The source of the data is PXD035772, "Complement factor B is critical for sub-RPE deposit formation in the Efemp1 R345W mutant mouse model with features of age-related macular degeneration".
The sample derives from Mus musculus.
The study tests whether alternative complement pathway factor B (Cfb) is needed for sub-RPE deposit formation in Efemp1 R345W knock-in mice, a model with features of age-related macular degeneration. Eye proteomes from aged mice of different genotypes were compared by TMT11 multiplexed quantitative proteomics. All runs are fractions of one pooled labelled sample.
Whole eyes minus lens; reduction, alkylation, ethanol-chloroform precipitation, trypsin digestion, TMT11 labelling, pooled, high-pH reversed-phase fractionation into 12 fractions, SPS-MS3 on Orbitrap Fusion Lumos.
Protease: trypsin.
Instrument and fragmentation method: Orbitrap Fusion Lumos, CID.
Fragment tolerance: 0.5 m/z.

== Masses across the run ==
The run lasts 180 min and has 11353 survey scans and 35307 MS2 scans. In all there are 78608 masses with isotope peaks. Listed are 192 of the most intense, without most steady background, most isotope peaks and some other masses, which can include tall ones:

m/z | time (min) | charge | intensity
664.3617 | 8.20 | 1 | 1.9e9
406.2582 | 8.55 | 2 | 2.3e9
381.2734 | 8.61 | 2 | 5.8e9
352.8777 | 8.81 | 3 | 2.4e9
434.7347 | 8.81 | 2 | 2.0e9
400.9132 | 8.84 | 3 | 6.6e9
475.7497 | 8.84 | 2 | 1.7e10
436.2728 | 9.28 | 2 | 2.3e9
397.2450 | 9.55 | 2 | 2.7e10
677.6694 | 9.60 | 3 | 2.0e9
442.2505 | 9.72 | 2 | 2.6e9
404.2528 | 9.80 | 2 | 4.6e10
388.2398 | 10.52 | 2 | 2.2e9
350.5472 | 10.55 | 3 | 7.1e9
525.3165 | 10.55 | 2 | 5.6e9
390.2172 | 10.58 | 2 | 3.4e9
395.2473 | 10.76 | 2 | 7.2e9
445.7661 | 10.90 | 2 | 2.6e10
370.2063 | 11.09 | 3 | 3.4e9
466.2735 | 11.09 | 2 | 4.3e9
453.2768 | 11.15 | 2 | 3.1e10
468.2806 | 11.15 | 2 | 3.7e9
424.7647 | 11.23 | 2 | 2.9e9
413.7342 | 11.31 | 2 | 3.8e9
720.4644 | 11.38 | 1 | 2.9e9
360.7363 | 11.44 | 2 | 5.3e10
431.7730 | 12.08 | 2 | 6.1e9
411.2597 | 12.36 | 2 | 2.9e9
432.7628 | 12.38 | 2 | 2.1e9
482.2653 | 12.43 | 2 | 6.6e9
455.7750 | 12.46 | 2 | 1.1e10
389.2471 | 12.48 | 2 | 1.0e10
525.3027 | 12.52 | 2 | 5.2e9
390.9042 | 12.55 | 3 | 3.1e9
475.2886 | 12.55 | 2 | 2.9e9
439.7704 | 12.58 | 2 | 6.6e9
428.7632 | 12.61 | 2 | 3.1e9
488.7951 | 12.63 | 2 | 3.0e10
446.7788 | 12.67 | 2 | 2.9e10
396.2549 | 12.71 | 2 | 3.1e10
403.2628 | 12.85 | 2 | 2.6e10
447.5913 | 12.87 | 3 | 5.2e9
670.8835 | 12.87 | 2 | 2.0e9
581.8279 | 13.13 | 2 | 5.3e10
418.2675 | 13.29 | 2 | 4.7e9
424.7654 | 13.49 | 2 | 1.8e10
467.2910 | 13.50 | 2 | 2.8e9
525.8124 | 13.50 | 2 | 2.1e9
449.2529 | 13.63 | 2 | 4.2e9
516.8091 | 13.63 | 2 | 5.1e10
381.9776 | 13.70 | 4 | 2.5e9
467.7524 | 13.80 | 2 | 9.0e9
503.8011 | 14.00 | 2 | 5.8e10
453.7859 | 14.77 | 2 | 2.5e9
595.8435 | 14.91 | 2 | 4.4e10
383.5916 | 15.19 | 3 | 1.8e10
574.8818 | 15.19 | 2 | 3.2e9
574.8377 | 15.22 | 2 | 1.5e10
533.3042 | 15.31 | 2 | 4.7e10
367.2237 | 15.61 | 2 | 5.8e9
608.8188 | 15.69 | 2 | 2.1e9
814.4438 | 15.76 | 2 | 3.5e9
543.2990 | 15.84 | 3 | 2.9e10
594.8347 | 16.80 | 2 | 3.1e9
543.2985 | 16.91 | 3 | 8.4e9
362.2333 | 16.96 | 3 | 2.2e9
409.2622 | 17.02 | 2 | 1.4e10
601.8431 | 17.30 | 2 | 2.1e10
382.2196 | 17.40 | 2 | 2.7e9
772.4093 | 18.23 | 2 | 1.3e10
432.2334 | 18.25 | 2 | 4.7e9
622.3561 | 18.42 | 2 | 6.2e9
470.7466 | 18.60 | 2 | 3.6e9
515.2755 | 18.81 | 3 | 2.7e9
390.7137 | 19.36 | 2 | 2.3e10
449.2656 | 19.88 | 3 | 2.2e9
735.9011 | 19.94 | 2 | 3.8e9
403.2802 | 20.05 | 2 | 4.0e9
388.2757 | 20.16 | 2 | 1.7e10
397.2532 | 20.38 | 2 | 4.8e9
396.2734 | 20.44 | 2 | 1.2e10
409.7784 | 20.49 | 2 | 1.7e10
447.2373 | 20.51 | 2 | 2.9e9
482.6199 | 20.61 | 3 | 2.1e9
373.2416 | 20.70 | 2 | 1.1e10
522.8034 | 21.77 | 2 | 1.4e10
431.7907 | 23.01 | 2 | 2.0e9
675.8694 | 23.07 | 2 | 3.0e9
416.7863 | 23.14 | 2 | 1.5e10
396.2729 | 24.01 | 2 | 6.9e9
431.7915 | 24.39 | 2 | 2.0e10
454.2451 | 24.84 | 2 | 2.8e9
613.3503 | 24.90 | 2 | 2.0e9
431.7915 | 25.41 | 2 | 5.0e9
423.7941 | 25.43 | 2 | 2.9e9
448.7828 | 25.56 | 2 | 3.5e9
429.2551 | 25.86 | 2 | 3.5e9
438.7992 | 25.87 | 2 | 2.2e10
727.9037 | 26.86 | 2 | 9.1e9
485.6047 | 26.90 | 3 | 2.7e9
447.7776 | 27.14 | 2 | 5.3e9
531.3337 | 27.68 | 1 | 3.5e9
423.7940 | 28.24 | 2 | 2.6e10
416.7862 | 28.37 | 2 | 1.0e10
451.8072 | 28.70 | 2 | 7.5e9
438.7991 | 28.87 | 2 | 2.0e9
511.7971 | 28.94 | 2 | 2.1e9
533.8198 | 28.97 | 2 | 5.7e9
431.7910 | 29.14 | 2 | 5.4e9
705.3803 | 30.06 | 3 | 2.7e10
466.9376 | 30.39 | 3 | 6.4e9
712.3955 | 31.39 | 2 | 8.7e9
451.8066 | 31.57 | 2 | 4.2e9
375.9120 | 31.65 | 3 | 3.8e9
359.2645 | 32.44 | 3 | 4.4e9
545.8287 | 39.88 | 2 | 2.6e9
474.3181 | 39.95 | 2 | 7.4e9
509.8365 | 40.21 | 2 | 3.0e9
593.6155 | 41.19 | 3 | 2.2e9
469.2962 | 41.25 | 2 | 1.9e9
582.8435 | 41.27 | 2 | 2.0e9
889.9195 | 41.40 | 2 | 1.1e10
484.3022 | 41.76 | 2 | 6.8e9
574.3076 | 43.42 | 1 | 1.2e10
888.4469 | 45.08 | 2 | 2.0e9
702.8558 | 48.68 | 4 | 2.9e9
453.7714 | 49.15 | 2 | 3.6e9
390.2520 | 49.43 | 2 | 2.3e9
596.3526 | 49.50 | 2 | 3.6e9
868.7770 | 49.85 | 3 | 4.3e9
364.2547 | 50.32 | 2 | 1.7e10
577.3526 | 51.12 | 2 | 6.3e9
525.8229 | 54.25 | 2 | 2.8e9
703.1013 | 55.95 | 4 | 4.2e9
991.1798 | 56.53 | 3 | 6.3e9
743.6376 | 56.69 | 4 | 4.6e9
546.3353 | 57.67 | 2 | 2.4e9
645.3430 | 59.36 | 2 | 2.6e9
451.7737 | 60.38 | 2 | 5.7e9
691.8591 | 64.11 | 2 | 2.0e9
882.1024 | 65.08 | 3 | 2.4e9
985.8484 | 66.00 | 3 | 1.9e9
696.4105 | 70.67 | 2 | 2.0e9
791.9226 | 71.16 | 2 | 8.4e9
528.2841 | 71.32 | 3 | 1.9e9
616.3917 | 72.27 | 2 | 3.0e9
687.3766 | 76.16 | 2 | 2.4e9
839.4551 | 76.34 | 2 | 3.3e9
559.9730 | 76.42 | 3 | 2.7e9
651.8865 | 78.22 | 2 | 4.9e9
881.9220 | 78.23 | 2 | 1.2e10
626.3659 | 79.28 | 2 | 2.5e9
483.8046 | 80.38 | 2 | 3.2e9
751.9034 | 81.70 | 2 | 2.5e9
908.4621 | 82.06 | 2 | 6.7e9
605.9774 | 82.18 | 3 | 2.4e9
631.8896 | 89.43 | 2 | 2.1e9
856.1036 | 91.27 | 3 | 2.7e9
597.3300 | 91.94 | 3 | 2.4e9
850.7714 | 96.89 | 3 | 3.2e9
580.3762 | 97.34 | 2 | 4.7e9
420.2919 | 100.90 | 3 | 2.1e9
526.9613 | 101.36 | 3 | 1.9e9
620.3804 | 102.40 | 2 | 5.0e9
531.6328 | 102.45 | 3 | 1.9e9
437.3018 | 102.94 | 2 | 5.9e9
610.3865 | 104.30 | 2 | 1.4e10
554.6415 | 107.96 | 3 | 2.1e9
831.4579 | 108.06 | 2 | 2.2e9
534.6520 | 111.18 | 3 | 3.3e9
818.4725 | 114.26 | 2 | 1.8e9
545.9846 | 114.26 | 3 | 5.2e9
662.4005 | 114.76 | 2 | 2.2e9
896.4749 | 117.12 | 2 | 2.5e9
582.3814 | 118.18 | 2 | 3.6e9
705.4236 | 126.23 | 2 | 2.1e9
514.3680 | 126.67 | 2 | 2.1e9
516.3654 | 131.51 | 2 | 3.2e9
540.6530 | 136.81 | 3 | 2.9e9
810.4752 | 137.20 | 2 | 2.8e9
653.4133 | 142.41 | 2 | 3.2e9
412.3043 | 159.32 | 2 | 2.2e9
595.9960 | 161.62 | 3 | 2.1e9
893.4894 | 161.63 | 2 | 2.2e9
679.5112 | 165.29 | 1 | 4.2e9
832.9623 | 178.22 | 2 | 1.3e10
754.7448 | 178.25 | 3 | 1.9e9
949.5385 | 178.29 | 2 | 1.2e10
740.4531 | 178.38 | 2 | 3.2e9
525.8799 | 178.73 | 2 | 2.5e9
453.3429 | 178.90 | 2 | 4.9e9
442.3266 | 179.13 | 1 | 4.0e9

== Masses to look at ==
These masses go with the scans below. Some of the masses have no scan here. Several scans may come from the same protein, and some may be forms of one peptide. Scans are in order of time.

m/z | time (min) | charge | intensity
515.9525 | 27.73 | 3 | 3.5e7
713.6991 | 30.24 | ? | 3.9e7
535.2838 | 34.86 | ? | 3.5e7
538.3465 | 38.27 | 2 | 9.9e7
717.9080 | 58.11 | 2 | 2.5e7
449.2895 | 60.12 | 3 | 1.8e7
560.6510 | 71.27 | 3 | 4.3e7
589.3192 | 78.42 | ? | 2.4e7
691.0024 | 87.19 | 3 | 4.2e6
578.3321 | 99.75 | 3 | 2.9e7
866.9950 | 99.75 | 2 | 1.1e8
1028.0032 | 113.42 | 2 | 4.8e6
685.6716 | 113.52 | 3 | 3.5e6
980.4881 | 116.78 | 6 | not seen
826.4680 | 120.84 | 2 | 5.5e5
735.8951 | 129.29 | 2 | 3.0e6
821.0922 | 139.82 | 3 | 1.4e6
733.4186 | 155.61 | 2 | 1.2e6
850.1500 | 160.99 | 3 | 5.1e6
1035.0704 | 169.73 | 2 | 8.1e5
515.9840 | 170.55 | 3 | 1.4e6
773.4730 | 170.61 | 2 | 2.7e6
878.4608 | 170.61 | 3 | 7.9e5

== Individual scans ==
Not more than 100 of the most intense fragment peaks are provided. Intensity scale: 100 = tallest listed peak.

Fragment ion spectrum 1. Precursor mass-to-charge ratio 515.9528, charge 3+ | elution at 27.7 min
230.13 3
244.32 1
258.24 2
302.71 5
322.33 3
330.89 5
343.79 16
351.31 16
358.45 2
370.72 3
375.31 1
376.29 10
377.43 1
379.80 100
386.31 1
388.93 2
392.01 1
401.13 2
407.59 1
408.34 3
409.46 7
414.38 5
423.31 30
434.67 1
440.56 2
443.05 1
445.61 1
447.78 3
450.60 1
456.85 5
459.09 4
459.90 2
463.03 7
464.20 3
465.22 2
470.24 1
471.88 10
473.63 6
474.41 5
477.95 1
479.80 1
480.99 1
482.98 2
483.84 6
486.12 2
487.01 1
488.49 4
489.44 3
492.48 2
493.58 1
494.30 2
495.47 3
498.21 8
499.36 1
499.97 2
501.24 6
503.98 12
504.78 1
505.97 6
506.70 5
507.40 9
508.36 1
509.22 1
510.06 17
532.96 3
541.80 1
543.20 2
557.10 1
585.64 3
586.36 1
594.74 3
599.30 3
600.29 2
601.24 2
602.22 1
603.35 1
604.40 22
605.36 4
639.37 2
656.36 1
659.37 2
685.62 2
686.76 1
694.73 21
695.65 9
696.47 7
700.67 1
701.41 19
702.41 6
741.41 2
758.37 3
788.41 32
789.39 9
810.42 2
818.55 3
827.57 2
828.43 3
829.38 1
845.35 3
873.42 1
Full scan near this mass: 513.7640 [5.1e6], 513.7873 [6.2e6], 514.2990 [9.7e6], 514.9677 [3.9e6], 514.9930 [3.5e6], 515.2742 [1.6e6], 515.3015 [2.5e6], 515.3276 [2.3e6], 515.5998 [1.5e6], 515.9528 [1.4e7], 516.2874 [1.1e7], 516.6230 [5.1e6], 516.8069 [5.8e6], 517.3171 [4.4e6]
What each peak is: 376.29 [y1 +K[+229.1629]], 507.40 [y2 +M], 604.40 [y3 +P], 701.41 [y4 +P], 351.31 [y4++], 788.41 [y5 +S], 758.37 [b4], 379.80 [b4++], 845.35 [b5 +S], 423.31 [b5++], 471.88 [b6++ +P], 510.06 [p-H2O+++], 377.43 [y1 M+1], 508.36 [y2 M+1], 605.36 [y3 M+1], 702.41 [y4 M+1], 789.39 [y5 M+1]
Leading candidate: [+229.1629]-REQDSPPMK[+229.1629]
Conf.: confident

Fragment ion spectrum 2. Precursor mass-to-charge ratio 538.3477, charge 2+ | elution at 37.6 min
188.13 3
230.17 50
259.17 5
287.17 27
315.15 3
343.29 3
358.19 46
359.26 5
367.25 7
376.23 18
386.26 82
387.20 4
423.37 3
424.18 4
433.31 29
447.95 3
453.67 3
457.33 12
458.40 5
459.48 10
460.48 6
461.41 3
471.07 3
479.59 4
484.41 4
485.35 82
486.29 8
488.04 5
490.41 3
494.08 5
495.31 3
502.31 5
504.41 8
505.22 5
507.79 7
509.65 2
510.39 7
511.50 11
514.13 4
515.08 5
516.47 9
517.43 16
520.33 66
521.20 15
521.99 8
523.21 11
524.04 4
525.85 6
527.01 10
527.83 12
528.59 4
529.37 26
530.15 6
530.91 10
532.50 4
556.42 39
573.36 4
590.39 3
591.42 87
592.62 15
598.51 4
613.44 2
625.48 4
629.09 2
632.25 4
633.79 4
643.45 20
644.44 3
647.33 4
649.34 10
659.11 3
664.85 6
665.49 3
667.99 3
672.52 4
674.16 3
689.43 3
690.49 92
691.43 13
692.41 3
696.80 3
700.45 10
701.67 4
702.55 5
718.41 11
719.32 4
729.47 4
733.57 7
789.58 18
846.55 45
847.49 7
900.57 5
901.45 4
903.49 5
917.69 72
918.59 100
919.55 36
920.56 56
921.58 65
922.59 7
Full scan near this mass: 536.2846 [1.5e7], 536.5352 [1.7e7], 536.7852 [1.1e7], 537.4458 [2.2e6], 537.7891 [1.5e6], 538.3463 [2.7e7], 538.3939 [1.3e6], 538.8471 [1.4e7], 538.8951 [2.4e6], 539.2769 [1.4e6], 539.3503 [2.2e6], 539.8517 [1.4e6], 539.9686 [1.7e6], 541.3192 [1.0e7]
What each peak is: 376.23 [y1 +K[+229.1629]], 433.31 [y2 +G], 520.33 [y3 +S], 591.42 [y4 +A], 690.49 [y5 +V], 789.58 [y6 +V], 287.17 [b1 +[+229.1629]-G], 386.26 [b2 +V], 485.35 [b3 +V], 556.42 [b4 +A], 643.45 [b5 +S], 700.45 [b6 +G], 502.31 [y3-H2O], 573.36 [y4-H2O], 625.48 [b5-H2O], 259.17 [a1], 457.33 [a3], 358.19 [a2 or y1-H2O], 529.37 [p-H2O++], 387.20 [b2 M+1], 486.29 [b3 M+1], 521.20 [y3 M+1], 644.44 [b5 M+1], 691.43 [y5 M+1]
Leading candidate: [+229.1629]-GVVASGK[+229.1629]
Conf.: confident

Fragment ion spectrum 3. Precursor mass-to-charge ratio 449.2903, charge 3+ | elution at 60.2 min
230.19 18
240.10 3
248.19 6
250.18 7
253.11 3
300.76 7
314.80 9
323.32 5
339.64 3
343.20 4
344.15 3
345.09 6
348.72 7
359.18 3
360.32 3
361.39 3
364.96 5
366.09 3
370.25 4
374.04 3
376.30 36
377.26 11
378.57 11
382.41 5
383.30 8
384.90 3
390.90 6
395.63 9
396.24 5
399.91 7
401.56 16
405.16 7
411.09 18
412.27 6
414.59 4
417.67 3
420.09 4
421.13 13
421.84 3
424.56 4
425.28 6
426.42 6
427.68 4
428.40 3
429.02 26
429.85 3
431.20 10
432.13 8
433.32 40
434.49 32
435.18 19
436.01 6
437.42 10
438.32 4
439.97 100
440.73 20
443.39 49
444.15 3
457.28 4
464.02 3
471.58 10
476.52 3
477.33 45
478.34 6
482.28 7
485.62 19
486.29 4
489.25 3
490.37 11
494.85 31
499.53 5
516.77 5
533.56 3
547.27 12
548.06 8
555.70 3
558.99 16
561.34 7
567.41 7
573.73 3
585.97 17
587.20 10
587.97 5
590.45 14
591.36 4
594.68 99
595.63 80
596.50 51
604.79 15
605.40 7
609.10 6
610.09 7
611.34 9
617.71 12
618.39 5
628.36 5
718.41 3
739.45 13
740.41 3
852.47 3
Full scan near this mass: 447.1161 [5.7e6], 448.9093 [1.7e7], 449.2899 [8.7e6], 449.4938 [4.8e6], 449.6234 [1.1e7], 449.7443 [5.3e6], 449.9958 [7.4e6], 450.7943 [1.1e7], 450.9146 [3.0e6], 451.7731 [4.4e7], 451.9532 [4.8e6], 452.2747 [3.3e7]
What each peak is: 376.30 [y1 +K[+229.1629]], 477.33 [y2 +T], 590.45 [y3 +L], 718.41 [y4 +Q], 343.20 [b1 +[+229.1629]-L], 628.36 [b3 +RE], 314.80 [b3++], 435.18 [b5++ +QL], 611.34 [b3-NH3], 443.39 [p-H2O+++], 377.26 [y1 M+1], 478.34 [y2 M+1], 591.36 [y3 M+1]
Leading candidate: [+229.1629]-LREQLTK[+229.1629]
Conf.: confident

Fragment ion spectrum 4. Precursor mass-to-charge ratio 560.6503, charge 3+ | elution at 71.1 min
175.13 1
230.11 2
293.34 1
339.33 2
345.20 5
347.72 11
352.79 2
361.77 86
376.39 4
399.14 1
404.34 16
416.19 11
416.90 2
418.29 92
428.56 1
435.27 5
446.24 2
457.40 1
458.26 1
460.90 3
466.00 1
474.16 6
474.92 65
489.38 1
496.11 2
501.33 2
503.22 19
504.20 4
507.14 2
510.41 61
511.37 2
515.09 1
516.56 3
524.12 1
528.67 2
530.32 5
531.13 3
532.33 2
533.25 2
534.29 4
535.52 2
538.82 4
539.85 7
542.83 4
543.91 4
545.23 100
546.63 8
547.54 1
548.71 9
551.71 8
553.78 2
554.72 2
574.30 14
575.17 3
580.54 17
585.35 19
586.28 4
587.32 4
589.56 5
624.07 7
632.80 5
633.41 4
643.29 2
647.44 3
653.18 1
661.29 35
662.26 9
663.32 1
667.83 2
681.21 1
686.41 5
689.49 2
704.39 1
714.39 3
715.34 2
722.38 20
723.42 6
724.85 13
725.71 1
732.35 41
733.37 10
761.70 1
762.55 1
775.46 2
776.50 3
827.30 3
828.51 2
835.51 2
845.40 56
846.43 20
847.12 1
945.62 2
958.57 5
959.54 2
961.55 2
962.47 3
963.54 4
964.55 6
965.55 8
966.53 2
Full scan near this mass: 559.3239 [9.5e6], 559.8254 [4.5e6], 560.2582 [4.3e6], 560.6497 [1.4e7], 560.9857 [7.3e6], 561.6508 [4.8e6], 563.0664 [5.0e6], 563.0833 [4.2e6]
What each peak is: 416.19 [y4], 503.22 [y5 +S], 574.30 [y6 +A], 661.29 [y7 +S], 732.35 [y8 +A], 845.40 [y9 +L], 958.57 [y10 +I], 548.71 [y11++ +H], 585.35 [b3 +[+229.1629]-QVQ], 722.38 [b4 +H], 361.77 [b4++], 835.51 [b5 +I], 418.29 [b5++], 474.92 [b6++ +L], 510.41 [b7++ +A], 553.78 [b8++ +S], 632.80 [b10++ +AS], 724.85 [b12++ +PS], 580.54 [b9-H2O++], 504.20 [y5 M+1], 575.17 [y6 M+1], 586.28 [b3 M+1], 662.26 [y7 M+1], 723.42 [b4 M+1], 733.37 [y8 M+1], 846.43 [y9 M+1], 959.54 [y10 M+1]
Leading candidate: [+229.1629]-QVQHILASASPSGR
Conf.: confident

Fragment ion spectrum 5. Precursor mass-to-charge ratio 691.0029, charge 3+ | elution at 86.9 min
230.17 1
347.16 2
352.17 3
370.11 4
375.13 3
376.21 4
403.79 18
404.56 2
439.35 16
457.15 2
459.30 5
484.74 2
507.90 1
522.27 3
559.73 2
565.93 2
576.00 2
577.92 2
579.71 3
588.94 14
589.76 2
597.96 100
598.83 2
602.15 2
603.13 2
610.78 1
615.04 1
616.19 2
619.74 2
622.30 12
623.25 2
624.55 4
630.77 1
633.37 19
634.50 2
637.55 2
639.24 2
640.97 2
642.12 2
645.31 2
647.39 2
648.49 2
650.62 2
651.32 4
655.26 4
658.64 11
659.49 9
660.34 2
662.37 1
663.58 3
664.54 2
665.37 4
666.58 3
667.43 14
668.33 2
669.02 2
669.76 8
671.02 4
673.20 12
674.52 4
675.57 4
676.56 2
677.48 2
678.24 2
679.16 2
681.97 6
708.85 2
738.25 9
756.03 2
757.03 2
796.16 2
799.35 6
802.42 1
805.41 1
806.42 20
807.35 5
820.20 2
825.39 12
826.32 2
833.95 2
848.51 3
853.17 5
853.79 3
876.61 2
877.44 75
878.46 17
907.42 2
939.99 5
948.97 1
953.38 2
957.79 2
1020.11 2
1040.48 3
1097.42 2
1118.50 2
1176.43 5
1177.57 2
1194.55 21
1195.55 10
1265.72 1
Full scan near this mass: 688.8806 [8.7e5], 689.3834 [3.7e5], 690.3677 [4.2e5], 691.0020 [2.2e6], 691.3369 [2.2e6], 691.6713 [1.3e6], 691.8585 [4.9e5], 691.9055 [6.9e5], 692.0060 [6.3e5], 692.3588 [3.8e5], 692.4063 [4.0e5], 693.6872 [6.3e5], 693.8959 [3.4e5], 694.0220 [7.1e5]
What each peak is: 375.13 [y3 +SLR], 522.27 [y4 +M[+15.9949]], 651.32 [y5 +E], 738.25 [y6 +S], 825.39 [y7 +S], 953.38 [y8 +Q], 1040.48 [y9 +S], 1194.55 [y11 +PG], 597.96 [y11++], 459.30 [b3 +[+229.1629]-GGD], 622.30 [b4 +Y], 806.42 [b6 +AL], 403.79 [b6++], 877.44 [b7 +A], 439.35 [b7++], 667.43 [b12++], 588.94 [y11-H2O++], 665.37 [a5], 633.37 [y12++ or y5-H2O], 623.25 [b4 M+1], 826.32 [y7 M+1], 878.46 [b7 M+1], 1195.55 [y11 M+1]
Leading candidate: [+229.1629]-GGDYALAPGSQSSEM[+15.9949]SLR
Conf.: confident

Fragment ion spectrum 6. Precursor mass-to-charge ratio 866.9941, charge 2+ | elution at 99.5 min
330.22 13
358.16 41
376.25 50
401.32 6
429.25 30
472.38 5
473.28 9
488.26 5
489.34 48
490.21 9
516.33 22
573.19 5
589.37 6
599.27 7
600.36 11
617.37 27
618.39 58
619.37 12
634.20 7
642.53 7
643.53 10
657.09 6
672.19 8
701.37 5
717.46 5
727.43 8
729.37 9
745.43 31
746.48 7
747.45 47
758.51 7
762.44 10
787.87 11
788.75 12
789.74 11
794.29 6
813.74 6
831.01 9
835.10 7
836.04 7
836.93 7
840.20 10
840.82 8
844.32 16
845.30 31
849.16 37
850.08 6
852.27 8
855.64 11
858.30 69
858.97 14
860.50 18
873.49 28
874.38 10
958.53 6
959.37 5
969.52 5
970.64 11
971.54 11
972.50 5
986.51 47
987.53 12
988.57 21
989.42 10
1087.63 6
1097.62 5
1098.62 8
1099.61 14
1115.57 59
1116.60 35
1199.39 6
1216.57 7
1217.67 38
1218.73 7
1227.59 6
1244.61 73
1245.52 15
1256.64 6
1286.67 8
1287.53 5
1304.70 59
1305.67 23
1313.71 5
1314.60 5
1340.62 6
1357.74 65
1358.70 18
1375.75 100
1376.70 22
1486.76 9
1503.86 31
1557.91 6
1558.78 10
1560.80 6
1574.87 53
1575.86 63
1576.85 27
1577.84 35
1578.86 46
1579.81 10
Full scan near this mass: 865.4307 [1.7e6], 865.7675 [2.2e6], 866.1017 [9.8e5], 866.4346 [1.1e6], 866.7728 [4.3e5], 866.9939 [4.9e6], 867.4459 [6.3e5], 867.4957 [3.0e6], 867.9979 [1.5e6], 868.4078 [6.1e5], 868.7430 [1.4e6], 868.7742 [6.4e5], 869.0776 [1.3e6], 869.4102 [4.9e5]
What each peak is: 376.25 [y1 +K[+229.1629]], 489.34 [y2 +L], 618.39 [y3 +E], 747.45 [y4 +E], 860.50 [y5 +I], 988.57 [y6 +Q], 1116.60 [y7 +Q], 1217.67 [y8 +T], 1304.70 [y9 +S], 1375.75 [y10 +A], 358.16 [b1 +[+229.1629]-Q], 429.25 [b2 +A], 516.33 [b3 +S], 617.37 [b4 +T], 745.43 [b5 +Q], 873.49 [b6 +Q], 986.51 [b7 +I], 1115.57 [b8 +E], 1244.61 [b9 +E], 1357.74 [b10 +L], 472.38 [y2-NH3], 729.37 [y4-H2O], 970.64 [y6-H2O], 1099.61 [y7-NH3], 1286.67 [y9-H2O], 599.27 [b4-H2O], 727.43 [b5-H2O], 969.52 [b7-NH3], 1097.62 [b8-H2O], 1227.59 [b9-NH3], 1340.62 [b10-NH3], 330.22 [a1], 401.32 [a2], 488.26 [a3], 589.37 [a4], 717.46 [a5], 958.53 [a7], 1087.63 [a8], 600.36 [b4-NH3 or y3-H2O], 1098.62 [y7-H2O or b8-NH3], 858.30 [p-H2O++], 858.97 [p-NH3++], 490.21 [y2 M+1], 619.37 [y3 M+1], 746.48 [b5 M+1], 874.38 [b6 M+1], 987.53 [b7 M+1], 989.42 [y6 M+1], 1218.73 [y8 M+1], 1245.52 [b9 M+1], 1287.53 [y9-H2O M+1], 1305.67 [y9 M+1], 1376.70 [y10 M+1]
Leading candidate: [+229.1629]-QASTQQIEELK[+229.1629]
Conf.: confident

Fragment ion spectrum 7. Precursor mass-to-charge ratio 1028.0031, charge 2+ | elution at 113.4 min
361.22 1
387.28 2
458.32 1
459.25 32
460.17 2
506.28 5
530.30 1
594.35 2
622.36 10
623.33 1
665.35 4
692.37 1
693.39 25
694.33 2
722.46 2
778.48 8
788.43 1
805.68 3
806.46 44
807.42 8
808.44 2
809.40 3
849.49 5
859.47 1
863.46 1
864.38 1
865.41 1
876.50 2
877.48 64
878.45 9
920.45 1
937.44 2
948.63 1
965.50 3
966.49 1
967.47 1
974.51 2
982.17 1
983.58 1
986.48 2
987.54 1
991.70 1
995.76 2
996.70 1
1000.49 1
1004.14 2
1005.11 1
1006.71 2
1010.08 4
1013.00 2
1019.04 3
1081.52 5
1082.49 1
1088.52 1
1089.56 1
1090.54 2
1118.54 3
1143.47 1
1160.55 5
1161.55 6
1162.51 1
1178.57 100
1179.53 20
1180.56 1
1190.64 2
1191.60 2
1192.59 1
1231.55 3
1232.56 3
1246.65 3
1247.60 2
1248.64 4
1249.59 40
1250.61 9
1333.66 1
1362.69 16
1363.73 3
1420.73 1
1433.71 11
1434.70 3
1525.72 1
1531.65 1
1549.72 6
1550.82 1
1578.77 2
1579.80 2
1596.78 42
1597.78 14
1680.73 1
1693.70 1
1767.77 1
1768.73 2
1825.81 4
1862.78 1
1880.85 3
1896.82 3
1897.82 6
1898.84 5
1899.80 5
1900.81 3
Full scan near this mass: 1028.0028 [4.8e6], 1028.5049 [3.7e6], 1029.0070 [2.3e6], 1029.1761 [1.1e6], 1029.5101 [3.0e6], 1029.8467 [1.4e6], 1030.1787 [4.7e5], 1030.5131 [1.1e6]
Against scan 5, this peptide measures about 16.00 Da lighter. The peaks in common include scan 5's b3, b4, b6 and b7. Moved by the same mass: that scan's y4 to 506.28, y6 to 722.46, y7 to 809.40, y8 to 937.44, y11 to 1178.57.
What each peak is: 506.28 [y4], 722.46 [y6 +SE], 809.40 [y7 +S], 937.44 [y8 +Q], 1081.52 [y10 +GS], 1178.57 [y11 +P], 1249.59 [y12 +A], 1362.69 [y13 +L], 1433.71 [y14 +A], 1596.78 [y15 +Y], 459.25 [b3 +[+229.1629]-GGD], 622.36 [b4 +Y], 693.39 [b5 +A], 806.46 [b6 +L], 877.48 [b7 +A], 1118.54 [b10 +PGS], 1246.65 [b11 +Q], 1420.73 [b13 +SS], 1549.72 [b14 +E], 1880.85 [b17 +MSL], 1160.55 [y11-H2O], 1161.55 [y11-NH3], 1231.55 [y12-H2O], 665.35 [a5], 778.48 [a6], 849.49 [a7], 1019.04 [p-H2O++], 460.17 [b3 M+1], 623.33 [b4 M+1], 694.33 [b5 M+1], 807.42 [b6 M+1], 878.45 [b7 M+1], 1082.49 [y10 M+1], 1162.51 [y11-NH3 M+1], 1179.53 [y11 M+1], 1247.60 [b11 M+1], 1250.61 [y12 M+1], 1363.73 [y13 M+1], 1434.70 [y14 M+1], 1550.82 [b14 M+1], 1597.78 [y15 M+1]
Leading candidate: [+229.1629]-GGDYALAPGSQSSEMSLR
Conf.: confident

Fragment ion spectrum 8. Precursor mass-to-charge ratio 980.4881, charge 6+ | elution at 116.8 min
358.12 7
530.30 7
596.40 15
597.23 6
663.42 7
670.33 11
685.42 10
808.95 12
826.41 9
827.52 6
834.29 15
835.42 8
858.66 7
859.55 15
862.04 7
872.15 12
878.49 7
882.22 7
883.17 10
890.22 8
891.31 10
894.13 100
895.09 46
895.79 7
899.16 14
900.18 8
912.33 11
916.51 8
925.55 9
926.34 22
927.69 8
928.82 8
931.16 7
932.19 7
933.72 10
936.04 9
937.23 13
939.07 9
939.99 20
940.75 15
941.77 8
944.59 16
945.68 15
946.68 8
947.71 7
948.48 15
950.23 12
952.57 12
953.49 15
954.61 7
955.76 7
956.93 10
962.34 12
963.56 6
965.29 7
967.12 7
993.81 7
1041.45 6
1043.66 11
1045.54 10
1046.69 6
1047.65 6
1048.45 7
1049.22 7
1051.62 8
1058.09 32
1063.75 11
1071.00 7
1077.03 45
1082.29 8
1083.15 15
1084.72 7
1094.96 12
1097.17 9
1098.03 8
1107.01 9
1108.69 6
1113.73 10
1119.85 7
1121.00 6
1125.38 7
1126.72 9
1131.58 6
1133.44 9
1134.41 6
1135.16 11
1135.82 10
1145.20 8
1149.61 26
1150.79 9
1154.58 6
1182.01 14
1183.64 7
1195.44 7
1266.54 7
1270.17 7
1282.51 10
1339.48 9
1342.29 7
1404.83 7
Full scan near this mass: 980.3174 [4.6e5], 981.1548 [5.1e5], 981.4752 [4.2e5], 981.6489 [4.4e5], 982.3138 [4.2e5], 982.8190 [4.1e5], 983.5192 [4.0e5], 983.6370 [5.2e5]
What each peak is: none made
Leading candidate: unassigned

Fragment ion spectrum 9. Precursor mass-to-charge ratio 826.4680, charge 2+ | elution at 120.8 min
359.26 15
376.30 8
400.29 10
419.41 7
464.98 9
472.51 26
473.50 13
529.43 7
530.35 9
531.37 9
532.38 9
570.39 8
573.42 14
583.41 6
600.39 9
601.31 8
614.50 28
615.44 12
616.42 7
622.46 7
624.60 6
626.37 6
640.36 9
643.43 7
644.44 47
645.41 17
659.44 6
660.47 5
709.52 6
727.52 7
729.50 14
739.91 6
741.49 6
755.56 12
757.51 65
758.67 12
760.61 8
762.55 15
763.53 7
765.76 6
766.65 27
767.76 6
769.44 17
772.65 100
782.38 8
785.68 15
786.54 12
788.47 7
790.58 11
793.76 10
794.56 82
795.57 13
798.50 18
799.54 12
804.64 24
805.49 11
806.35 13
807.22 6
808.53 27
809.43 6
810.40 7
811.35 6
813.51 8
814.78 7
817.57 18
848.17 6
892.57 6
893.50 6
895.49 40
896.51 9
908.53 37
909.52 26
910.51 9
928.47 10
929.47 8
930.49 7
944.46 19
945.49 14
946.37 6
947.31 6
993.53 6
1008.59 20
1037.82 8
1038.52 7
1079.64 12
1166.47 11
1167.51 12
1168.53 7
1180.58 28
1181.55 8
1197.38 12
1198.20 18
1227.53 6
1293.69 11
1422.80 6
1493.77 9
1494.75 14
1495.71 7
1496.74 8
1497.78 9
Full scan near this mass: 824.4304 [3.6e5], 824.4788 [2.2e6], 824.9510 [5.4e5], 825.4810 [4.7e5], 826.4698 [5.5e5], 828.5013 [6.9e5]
What each peak is: none made
Leading candidate: not identified

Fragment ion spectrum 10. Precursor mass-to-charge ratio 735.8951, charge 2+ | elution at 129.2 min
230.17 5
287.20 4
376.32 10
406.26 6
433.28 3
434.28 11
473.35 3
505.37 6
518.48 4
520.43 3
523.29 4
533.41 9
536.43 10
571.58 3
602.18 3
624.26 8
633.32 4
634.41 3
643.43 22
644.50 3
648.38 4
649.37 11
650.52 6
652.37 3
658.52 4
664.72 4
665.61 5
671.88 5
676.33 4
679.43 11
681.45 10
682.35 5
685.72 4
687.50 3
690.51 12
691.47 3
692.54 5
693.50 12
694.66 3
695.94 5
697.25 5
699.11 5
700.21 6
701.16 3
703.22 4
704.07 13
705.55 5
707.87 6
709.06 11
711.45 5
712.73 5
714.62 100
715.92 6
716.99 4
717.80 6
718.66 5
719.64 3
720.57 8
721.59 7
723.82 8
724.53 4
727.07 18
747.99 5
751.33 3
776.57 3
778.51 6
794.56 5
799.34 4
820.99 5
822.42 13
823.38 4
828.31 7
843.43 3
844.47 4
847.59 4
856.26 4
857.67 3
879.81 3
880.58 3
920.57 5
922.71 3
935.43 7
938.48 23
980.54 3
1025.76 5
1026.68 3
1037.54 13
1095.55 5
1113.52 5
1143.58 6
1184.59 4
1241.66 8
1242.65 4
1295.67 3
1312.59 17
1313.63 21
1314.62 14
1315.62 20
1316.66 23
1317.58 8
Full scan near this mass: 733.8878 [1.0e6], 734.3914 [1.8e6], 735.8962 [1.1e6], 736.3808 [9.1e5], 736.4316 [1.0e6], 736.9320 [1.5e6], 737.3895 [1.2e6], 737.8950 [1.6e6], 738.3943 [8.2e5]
What each peak is: 376.32 [y1 +K[+229.1629]], 536.43 [y2 +C[+57.0215]], 649.37 [y3 +L], 778.51 [y4 +E], 938.48 [y5 +C[+57.0215]], 1037.54 [y6 +V], 1184.59 [y7 +F], 287.20 [b1 +[+229.1629]-G], 434.28 [b2 +F], 533.41 [b3 +V], 693.50 [b4 +C[+57.0215]], 822.42 [b5 +E], 935.43 [b6 +L], 1095.55 [b7 +C[+57.0215]], 920.57 [y5-H2O], 406.26 [a2], 505.37 [a3], 727.07 [p-H2O++], 650.52 [y3 M+1], 694.66 [b4 M+1], 823.38 [b5 M+1]
Leading candidate: [+229.1629]-GFVC[+57.0215]ELC[+57.0215]K[+229.1629]
Conf.: confident

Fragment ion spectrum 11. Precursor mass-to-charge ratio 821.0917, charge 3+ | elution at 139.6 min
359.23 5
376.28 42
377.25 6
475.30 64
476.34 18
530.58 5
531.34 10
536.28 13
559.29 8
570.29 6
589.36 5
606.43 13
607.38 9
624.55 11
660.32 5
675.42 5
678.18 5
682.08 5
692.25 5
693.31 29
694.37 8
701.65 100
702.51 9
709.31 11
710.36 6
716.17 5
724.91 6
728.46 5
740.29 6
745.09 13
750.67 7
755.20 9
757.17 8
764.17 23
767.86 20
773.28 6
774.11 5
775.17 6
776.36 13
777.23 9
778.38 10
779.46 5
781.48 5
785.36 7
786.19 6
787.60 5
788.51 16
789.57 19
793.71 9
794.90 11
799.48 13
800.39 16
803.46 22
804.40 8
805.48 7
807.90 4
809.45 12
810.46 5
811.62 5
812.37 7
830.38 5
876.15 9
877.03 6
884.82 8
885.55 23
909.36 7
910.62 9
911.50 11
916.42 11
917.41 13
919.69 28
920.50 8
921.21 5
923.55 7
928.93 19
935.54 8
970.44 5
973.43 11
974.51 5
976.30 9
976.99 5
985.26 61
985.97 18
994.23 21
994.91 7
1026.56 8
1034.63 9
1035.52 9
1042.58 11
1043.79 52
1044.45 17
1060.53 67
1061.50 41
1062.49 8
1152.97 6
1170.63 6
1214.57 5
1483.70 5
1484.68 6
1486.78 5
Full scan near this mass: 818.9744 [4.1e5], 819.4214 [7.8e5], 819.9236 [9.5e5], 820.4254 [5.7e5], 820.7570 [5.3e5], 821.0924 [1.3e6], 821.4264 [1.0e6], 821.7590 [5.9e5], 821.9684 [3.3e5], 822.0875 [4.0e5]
What each peak is: 376.28 [y1 +K[+229.1629]], 475.30 [y2 +V], 606.43 [y3 +M], 693.31 [y4 +S], 935.54 [y6 +LE], 624.55 [y10++], 701.65 [y12++ +PG], 745.09 [y13++ +S], 660.32 [b4], 788.51 [b5 +Q], 916.42 [b6 +Q], 973.43 [b7 +G], 1060.53 [b8 +S], 1214.57 [b10 +PG], 728.46 [b13++ +PSG], 764.17 [b14++ +A], 928.93 [b17++ +LES], 994.23 [b18++ +M], 1043.79 [b19++ +V], 359.23 [y1-NH3], 675.42 [y4-H2O], 1042.58 [b8-H2O], 876.15 [b16-H2O++], 919.69 [b17-H2O++], 985.26 [b18-H2O++], 1034.63 [b19-H2O++], 377.25 [y1 M+1], 476.34 [y2 M+1], 694.37 [y4 M+1], 974.51 [b7 M+1], 1061.50 [b8 M+1]
Leading candidate: [+229.1629]-TEEAQQGSPGPSGALESMVK[+229.1629]
Conf.: confident

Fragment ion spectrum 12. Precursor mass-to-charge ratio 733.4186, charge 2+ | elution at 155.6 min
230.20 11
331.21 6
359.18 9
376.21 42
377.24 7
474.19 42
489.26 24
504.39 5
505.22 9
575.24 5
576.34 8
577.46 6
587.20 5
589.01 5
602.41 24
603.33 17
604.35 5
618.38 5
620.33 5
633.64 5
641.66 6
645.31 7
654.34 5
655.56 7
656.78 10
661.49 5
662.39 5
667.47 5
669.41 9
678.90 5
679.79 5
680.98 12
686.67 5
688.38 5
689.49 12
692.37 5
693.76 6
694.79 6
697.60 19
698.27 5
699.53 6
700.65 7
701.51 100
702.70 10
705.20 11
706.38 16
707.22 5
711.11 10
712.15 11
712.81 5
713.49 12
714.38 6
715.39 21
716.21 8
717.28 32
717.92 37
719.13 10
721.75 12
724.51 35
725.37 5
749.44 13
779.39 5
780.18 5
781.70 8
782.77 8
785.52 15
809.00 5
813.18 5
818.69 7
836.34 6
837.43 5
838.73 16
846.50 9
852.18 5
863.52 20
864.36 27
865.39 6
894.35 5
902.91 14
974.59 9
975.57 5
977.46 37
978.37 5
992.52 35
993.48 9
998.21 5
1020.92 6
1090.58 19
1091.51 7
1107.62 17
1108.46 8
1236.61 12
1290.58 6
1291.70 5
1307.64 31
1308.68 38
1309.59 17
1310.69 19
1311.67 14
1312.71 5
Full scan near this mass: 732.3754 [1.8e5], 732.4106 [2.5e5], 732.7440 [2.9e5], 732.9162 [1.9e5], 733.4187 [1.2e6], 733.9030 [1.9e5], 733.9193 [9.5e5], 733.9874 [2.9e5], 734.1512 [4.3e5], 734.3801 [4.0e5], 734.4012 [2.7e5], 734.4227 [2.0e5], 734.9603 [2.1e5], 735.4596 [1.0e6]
What each peak is: 376.21 [y1 +K[+229.1629]], 489.26 [y2 +L], 602.41 [y3 +I], 749.44 [y4 +F], 863.52 [y5 +N], 992.52 [y6 +E], 1107.62 [y7 +D], 359.18 [b1 +[+229.1629]-E], 474.19 [b2 +D], 717.28 [b4 +EN], 864.36 [b5 +F], 977.46 [b6 +I], 846.50 [y5-NH3], 974.59 [y6-H2O], 331.21 [a1], 575.24 [a3], 836.34 [a5], 1090.58 [b7 or y7-NH3], 724.51 [p-H2O++], 377.24 [y1 M+1], 865.39 [b5 M+1], 978.37 [b6 M+1], 993.48 [y6 M+1], 1108.46 [y7 M+1]
Leading candidate: [+229.1629]-EDENFILK[+229.1629]
Conf.: confident

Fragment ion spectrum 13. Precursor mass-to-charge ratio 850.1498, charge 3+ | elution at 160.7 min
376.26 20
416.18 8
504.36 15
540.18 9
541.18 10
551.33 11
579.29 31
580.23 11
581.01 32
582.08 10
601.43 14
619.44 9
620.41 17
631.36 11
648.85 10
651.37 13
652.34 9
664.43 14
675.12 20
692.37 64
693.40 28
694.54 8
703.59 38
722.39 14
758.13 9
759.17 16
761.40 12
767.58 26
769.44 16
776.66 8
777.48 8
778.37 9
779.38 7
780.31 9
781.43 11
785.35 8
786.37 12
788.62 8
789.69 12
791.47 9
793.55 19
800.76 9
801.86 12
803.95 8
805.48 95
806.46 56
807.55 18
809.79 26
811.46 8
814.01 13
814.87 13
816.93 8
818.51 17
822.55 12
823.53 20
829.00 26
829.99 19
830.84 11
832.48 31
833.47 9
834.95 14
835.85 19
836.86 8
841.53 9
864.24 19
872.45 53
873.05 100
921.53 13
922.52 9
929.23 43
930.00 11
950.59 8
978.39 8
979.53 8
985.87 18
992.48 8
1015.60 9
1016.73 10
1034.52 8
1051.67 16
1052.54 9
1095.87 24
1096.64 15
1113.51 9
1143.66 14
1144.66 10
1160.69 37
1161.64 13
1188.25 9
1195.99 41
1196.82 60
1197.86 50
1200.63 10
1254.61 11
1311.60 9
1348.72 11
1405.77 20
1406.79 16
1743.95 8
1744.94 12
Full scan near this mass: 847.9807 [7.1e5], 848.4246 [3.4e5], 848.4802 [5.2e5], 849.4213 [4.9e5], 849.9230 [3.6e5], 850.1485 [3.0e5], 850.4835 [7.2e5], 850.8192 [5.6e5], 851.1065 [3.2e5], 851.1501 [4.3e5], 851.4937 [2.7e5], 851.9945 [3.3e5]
What each peak is: 376.26 [y1 +K[+229.1629]], 619.44 [y3 +SR], 950.59 [y6 +TTE], 1051.67 [y7 +T], 1348.72 [y10 +PSL], 675.12 [y10++], 1405.77 [y11 +G], 703.59 [y11++], 767.58 [y12++ +Q], 1743.95 [y14 +PL], 872.45 [y14++], 929.23 [y15++ +I], 985.87 [y16++ +I], 1095.87 [y18++ +GY], 416.18 [b2 +[+229.1629]-EG], 579.29 [b3 +Y], 692.37 [b4 +I], 805.48 [b5 +I], 1015.60 [b7 +PL], 1143.66 [b8 +Q], 1200.63 [b9 +G], 832.48 [y5-NH3], 1034.52 [y7-NH3], 841.53 [b14-H2O++], 551.33 [a3], 777.48 [a5], 580.23 [b3 M+1], 693.40 [b4 M+1], 806.46 [b5 M+1], 833.47 [y5-NH3 M+1], 1052.54 [y7 M+1], 1144.66 [b8 M+1], 1406.79 [y11 M+1]
Leading candidate: [+229.1629]-EGYIIPLQGPSLTTTESRK[+229.1629]
Conf.: confident

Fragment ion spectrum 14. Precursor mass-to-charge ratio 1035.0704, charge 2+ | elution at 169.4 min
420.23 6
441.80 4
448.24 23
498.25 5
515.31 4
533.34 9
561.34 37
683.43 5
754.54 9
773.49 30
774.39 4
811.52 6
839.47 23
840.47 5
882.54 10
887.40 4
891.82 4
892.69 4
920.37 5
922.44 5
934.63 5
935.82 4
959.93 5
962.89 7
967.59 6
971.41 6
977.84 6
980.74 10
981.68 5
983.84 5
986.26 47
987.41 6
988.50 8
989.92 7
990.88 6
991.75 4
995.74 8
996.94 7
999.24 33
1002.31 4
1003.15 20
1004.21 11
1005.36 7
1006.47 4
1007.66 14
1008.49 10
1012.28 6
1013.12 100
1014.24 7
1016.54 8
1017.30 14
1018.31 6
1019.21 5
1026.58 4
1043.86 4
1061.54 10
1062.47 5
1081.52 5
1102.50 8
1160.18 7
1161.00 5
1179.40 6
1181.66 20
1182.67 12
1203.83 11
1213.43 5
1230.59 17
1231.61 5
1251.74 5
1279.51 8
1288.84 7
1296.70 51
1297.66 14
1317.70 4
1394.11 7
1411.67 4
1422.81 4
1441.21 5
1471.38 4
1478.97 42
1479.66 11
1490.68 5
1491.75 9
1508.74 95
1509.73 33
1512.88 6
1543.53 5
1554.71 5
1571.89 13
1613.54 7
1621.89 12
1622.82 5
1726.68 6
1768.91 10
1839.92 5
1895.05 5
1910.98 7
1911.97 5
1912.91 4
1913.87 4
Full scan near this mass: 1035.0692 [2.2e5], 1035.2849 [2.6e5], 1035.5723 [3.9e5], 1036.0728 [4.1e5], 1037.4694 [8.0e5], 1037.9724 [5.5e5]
What each peak is: 515.31 [y4], 839.47 [y7 +PNI], 967.59 [y8 +Q], 1081.52 [y9 +N], 1182.67 [y10 +T], 1296.70 [y11 +N], 1411.67 [y12 +D], 1508.74 [y13 +P], 1621.89 [y14 +L], 811.52 [y14++], 1768.91 [y15 +F], 448.24 [b2 +[+229.1629]-AF], 561.34 [b3 +L], 773.49 [b5 +PD], 887.40 [b6 +N], 988.50 [b7 +T], 1102.50 [b8 +N], 1230.59 [b9 +Q], 1554.71 [b12 +PNI], 1895.05 [b15 +VQL], 498.25 [y4-NH3], 1490.68 [y13-H2O], 1491.75 [y13-NH3], 971.41 [b7-NH3], 420.23 [a2], 533.34 [a3], 774.39 [b5 M+1], 840.47 [y7 M+1], 1231.61 [b9 M+1], 1297.66 [y11 M+1], 1509.73 [y13 M+1], 1622.82 [y14 M+1]
Leading candidate: [+229.1629]-AFLPDNTNQPNIVQLR
Conf.: confident

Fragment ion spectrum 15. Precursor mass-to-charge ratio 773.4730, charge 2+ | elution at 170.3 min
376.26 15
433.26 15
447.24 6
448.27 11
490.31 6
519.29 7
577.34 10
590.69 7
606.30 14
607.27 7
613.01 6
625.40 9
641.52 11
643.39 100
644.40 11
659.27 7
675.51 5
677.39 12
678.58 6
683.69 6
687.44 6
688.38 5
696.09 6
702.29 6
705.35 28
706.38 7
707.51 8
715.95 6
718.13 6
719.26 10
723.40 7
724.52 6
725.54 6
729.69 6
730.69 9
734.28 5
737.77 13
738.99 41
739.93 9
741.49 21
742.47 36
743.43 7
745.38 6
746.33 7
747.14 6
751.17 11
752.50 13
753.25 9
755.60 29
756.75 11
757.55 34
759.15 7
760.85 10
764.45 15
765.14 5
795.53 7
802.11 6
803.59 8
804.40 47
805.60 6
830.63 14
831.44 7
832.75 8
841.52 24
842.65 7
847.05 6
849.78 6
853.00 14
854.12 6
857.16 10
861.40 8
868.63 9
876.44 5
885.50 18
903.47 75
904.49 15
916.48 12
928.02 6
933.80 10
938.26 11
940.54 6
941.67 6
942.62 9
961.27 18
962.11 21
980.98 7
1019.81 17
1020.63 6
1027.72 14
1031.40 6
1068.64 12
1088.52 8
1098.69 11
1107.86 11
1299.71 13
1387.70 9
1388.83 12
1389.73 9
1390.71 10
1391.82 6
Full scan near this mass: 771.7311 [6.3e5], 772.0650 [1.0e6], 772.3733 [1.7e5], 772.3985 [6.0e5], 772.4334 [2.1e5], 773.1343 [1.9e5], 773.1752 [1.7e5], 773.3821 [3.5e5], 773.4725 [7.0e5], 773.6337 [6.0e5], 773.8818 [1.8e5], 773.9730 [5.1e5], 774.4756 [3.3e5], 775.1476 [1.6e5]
What each peak is: 376.26 [y1 +K[+229.1629]], 433.26 [y2 +G], 643.39 [y4 +PL], 742.47 [y5 +V], 841.52 [y6 +V], 940.54 [y7 +V], 1027.72 [y8 +S], 1098.69 [y9 +A], 448.27 [b1 +[+229.1629]-W[+31.9898]], 519.29 [b2 +A], 606.30 [b3 +S], 705.35 [b4 +V], 804.40 [b5 +V], 903.47 [b6 +V], 625.40 [y4-H2O], 687.44 [b4-H2O], 885.50 [b6-H2O], 677.39 [a4], 764.45 [p-H2O++], 607.27 [b3 M+1], 644.40 [y4 M+1], 706.38 [b4 M+1], 743.43 [y5 M+1], 805.60 [b5 M+1], 842.65 [y6 M+1], 904.49 [b6 M+1]
Leading candidate: [+229.1629]-W[+31.9898]ASVVVPLGK[+229.1629]
Conf.: probable

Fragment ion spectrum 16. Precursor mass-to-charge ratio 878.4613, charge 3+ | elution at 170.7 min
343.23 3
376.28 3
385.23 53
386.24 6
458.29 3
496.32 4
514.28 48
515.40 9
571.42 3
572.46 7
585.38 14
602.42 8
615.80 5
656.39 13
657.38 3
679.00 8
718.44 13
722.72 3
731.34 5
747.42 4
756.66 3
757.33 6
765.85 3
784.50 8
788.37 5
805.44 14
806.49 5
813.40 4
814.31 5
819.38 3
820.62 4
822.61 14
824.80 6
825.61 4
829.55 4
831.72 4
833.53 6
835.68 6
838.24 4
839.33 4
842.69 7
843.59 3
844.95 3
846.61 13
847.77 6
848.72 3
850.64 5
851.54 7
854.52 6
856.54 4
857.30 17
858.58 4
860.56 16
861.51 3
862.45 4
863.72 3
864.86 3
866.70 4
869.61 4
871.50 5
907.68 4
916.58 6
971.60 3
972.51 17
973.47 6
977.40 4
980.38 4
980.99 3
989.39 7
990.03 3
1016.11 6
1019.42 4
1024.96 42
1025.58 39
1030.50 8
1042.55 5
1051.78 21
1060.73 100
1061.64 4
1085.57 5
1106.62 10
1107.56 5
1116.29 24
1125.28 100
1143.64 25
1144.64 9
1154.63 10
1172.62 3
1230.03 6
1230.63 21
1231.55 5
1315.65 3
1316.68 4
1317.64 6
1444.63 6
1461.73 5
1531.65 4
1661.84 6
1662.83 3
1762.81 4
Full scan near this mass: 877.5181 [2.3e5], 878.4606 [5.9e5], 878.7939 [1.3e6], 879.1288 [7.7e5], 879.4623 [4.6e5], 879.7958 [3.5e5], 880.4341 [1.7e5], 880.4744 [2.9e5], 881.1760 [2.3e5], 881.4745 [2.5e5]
What each peak is: 385.23 [y3 +PLR], 514.28 [y4 +E], 585.38 [y5 +A], 656.39 [y6 +A], 784.50 [y7 +Q], 871.50 [y8 +S], 972.51 [y9 +T], 1085.57 [y10 +L], 1172.62 [y11 +S], 1316.68 [y13 +GS], 343.23 [b1 +[+229.1629]-L], 458.29 [b2 +D], 571.42 [b3 +I], 718.44 [b4 +M[+15.9949]], 805.44 [b5 +S], 1030.50 [b7 +PQ], 1143.64 [b8 +L], 1230.63 [b9 +S], 1317.64 [b10 +S], 1461.73 [b12 +GS], 731.34 [b12++], 1661.84 [b14 +SL], 1024.96 [b18++], 1060.73 [b19++ +A], 1125.28 [b20++ +E], 496.32 [y4-H2O], 1154.63 [y11-H2O], 679.00 [b11-H2O++], 822.61 [b14-H2O++], 1051.78 [b19-H2O++], 1116.29 [b20-H2O++], 386.24 [y3 M+1], 515.40 [y4 M+1], 657.38 [y6 M+1], 806.49 [b5 M+1], 973.47 [y9 M+1], 1144.64 [b8 M+1], 1231.55 [b9 M+1], 1662.83 [b14 M+1]
Leading candidate: [+229.1629]-LDIM[+15.9949]SPQLSSGSSLTSQAAEPLR
Conf.: confident

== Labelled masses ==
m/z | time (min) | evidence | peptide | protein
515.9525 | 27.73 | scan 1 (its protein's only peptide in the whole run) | [+229.1629]-REQDSPPMK[+229.1629] | Rtn1 (rests on one peptide)
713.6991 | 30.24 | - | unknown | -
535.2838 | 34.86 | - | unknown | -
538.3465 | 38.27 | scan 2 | [+229.1629]-GVVASGK[+229.1629] | Mpp2
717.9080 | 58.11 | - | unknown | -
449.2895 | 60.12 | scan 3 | [+229.1629]-LREQLTK[+229.1629] | Kif13b
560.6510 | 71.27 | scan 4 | [+229.1629]-QVQHILASASPSGR | Sec31a
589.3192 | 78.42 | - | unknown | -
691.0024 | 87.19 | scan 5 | [+229.1629]-GGDYALAPGSQSSEM[+15.9949]SLR | H2-D1 (or a close relative)
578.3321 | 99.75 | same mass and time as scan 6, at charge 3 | [+229.1629]-QASTQQIEELK[+229.1629] | Myh8
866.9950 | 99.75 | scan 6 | [+229.1629]-QASTQQIEELK[+229.1629] | Myh8
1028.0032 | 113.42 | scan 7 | [+229.1629]-GGDYALAPGSQSSEMSLR | H2-D1 (or a close relative)
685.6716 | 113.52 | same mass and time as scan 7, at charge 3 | [+229.1629]-GGDYALAPGSQSSEMSLR | H2-D1 (or a close relative)
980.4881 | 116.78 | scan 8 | unknown | -
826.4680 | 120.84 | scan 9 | unknown | -
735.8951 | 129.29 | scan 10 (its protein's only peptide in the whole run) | [+229.1629]-GFVC[+57.0215]ELC[+57.0215]K[+229.1629] | Def8 (rests on one peptide)
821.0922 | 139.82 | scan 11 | [+229.1629]-TEEAQQGSPGPSGALESMVK[+229.1629] | Kif13b
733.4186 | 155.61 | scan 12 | [+229.1629]-EDENFILK[+229.1629] | Ppia
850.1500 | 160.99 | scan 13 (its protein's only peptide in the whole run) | [+229.1629]-EGYIIPLQGPSLTTTESRK[+229.1629] | Gaa (rests on one peptide)
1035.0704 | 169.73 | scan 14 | [+229.1629]-AFLPDNTNQPNIVQLR | Sec31a
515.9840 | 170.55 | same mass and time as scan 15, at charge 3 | [+229.1629]-W[+31.9898]ASVVVPLGK[+229.1629] | H2-D1 (or a close relative)
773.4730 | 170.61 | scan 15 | [+229.1629]-W[+31.9898]ASVVVPLGK[+229.1629] | H2-D1 (or a close relative)
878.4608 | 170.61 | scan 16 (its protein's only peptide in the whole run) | [+229.1629]-LDIM[+15.9949]SPQLSSGSSLTSQAAEPLR | Trip11 (rests on one peptide)

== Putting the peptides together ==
- Scans 3 and 11: 2 peptides of Kinesin family member 13B (Kif13b, A0A286YCV9). These scans cover residues 378-384 and 1505-1524 of its 1847 residues.
- Scans 4 and 14: 2 peptides of Protein transport protein Sec31A (Sec31a, Q3UPL0). These scans cover residues 179-192 and 767-782 of its 1230 residues.
- Scans 5, 7 and 15: 2 peptides of H-2 class I histocompatibility antigen, D-B alpha chain (H2-D1, P01899). These scans cover residues 268-277 and 341-358 of its 362 residues. Each could also come from a close relative.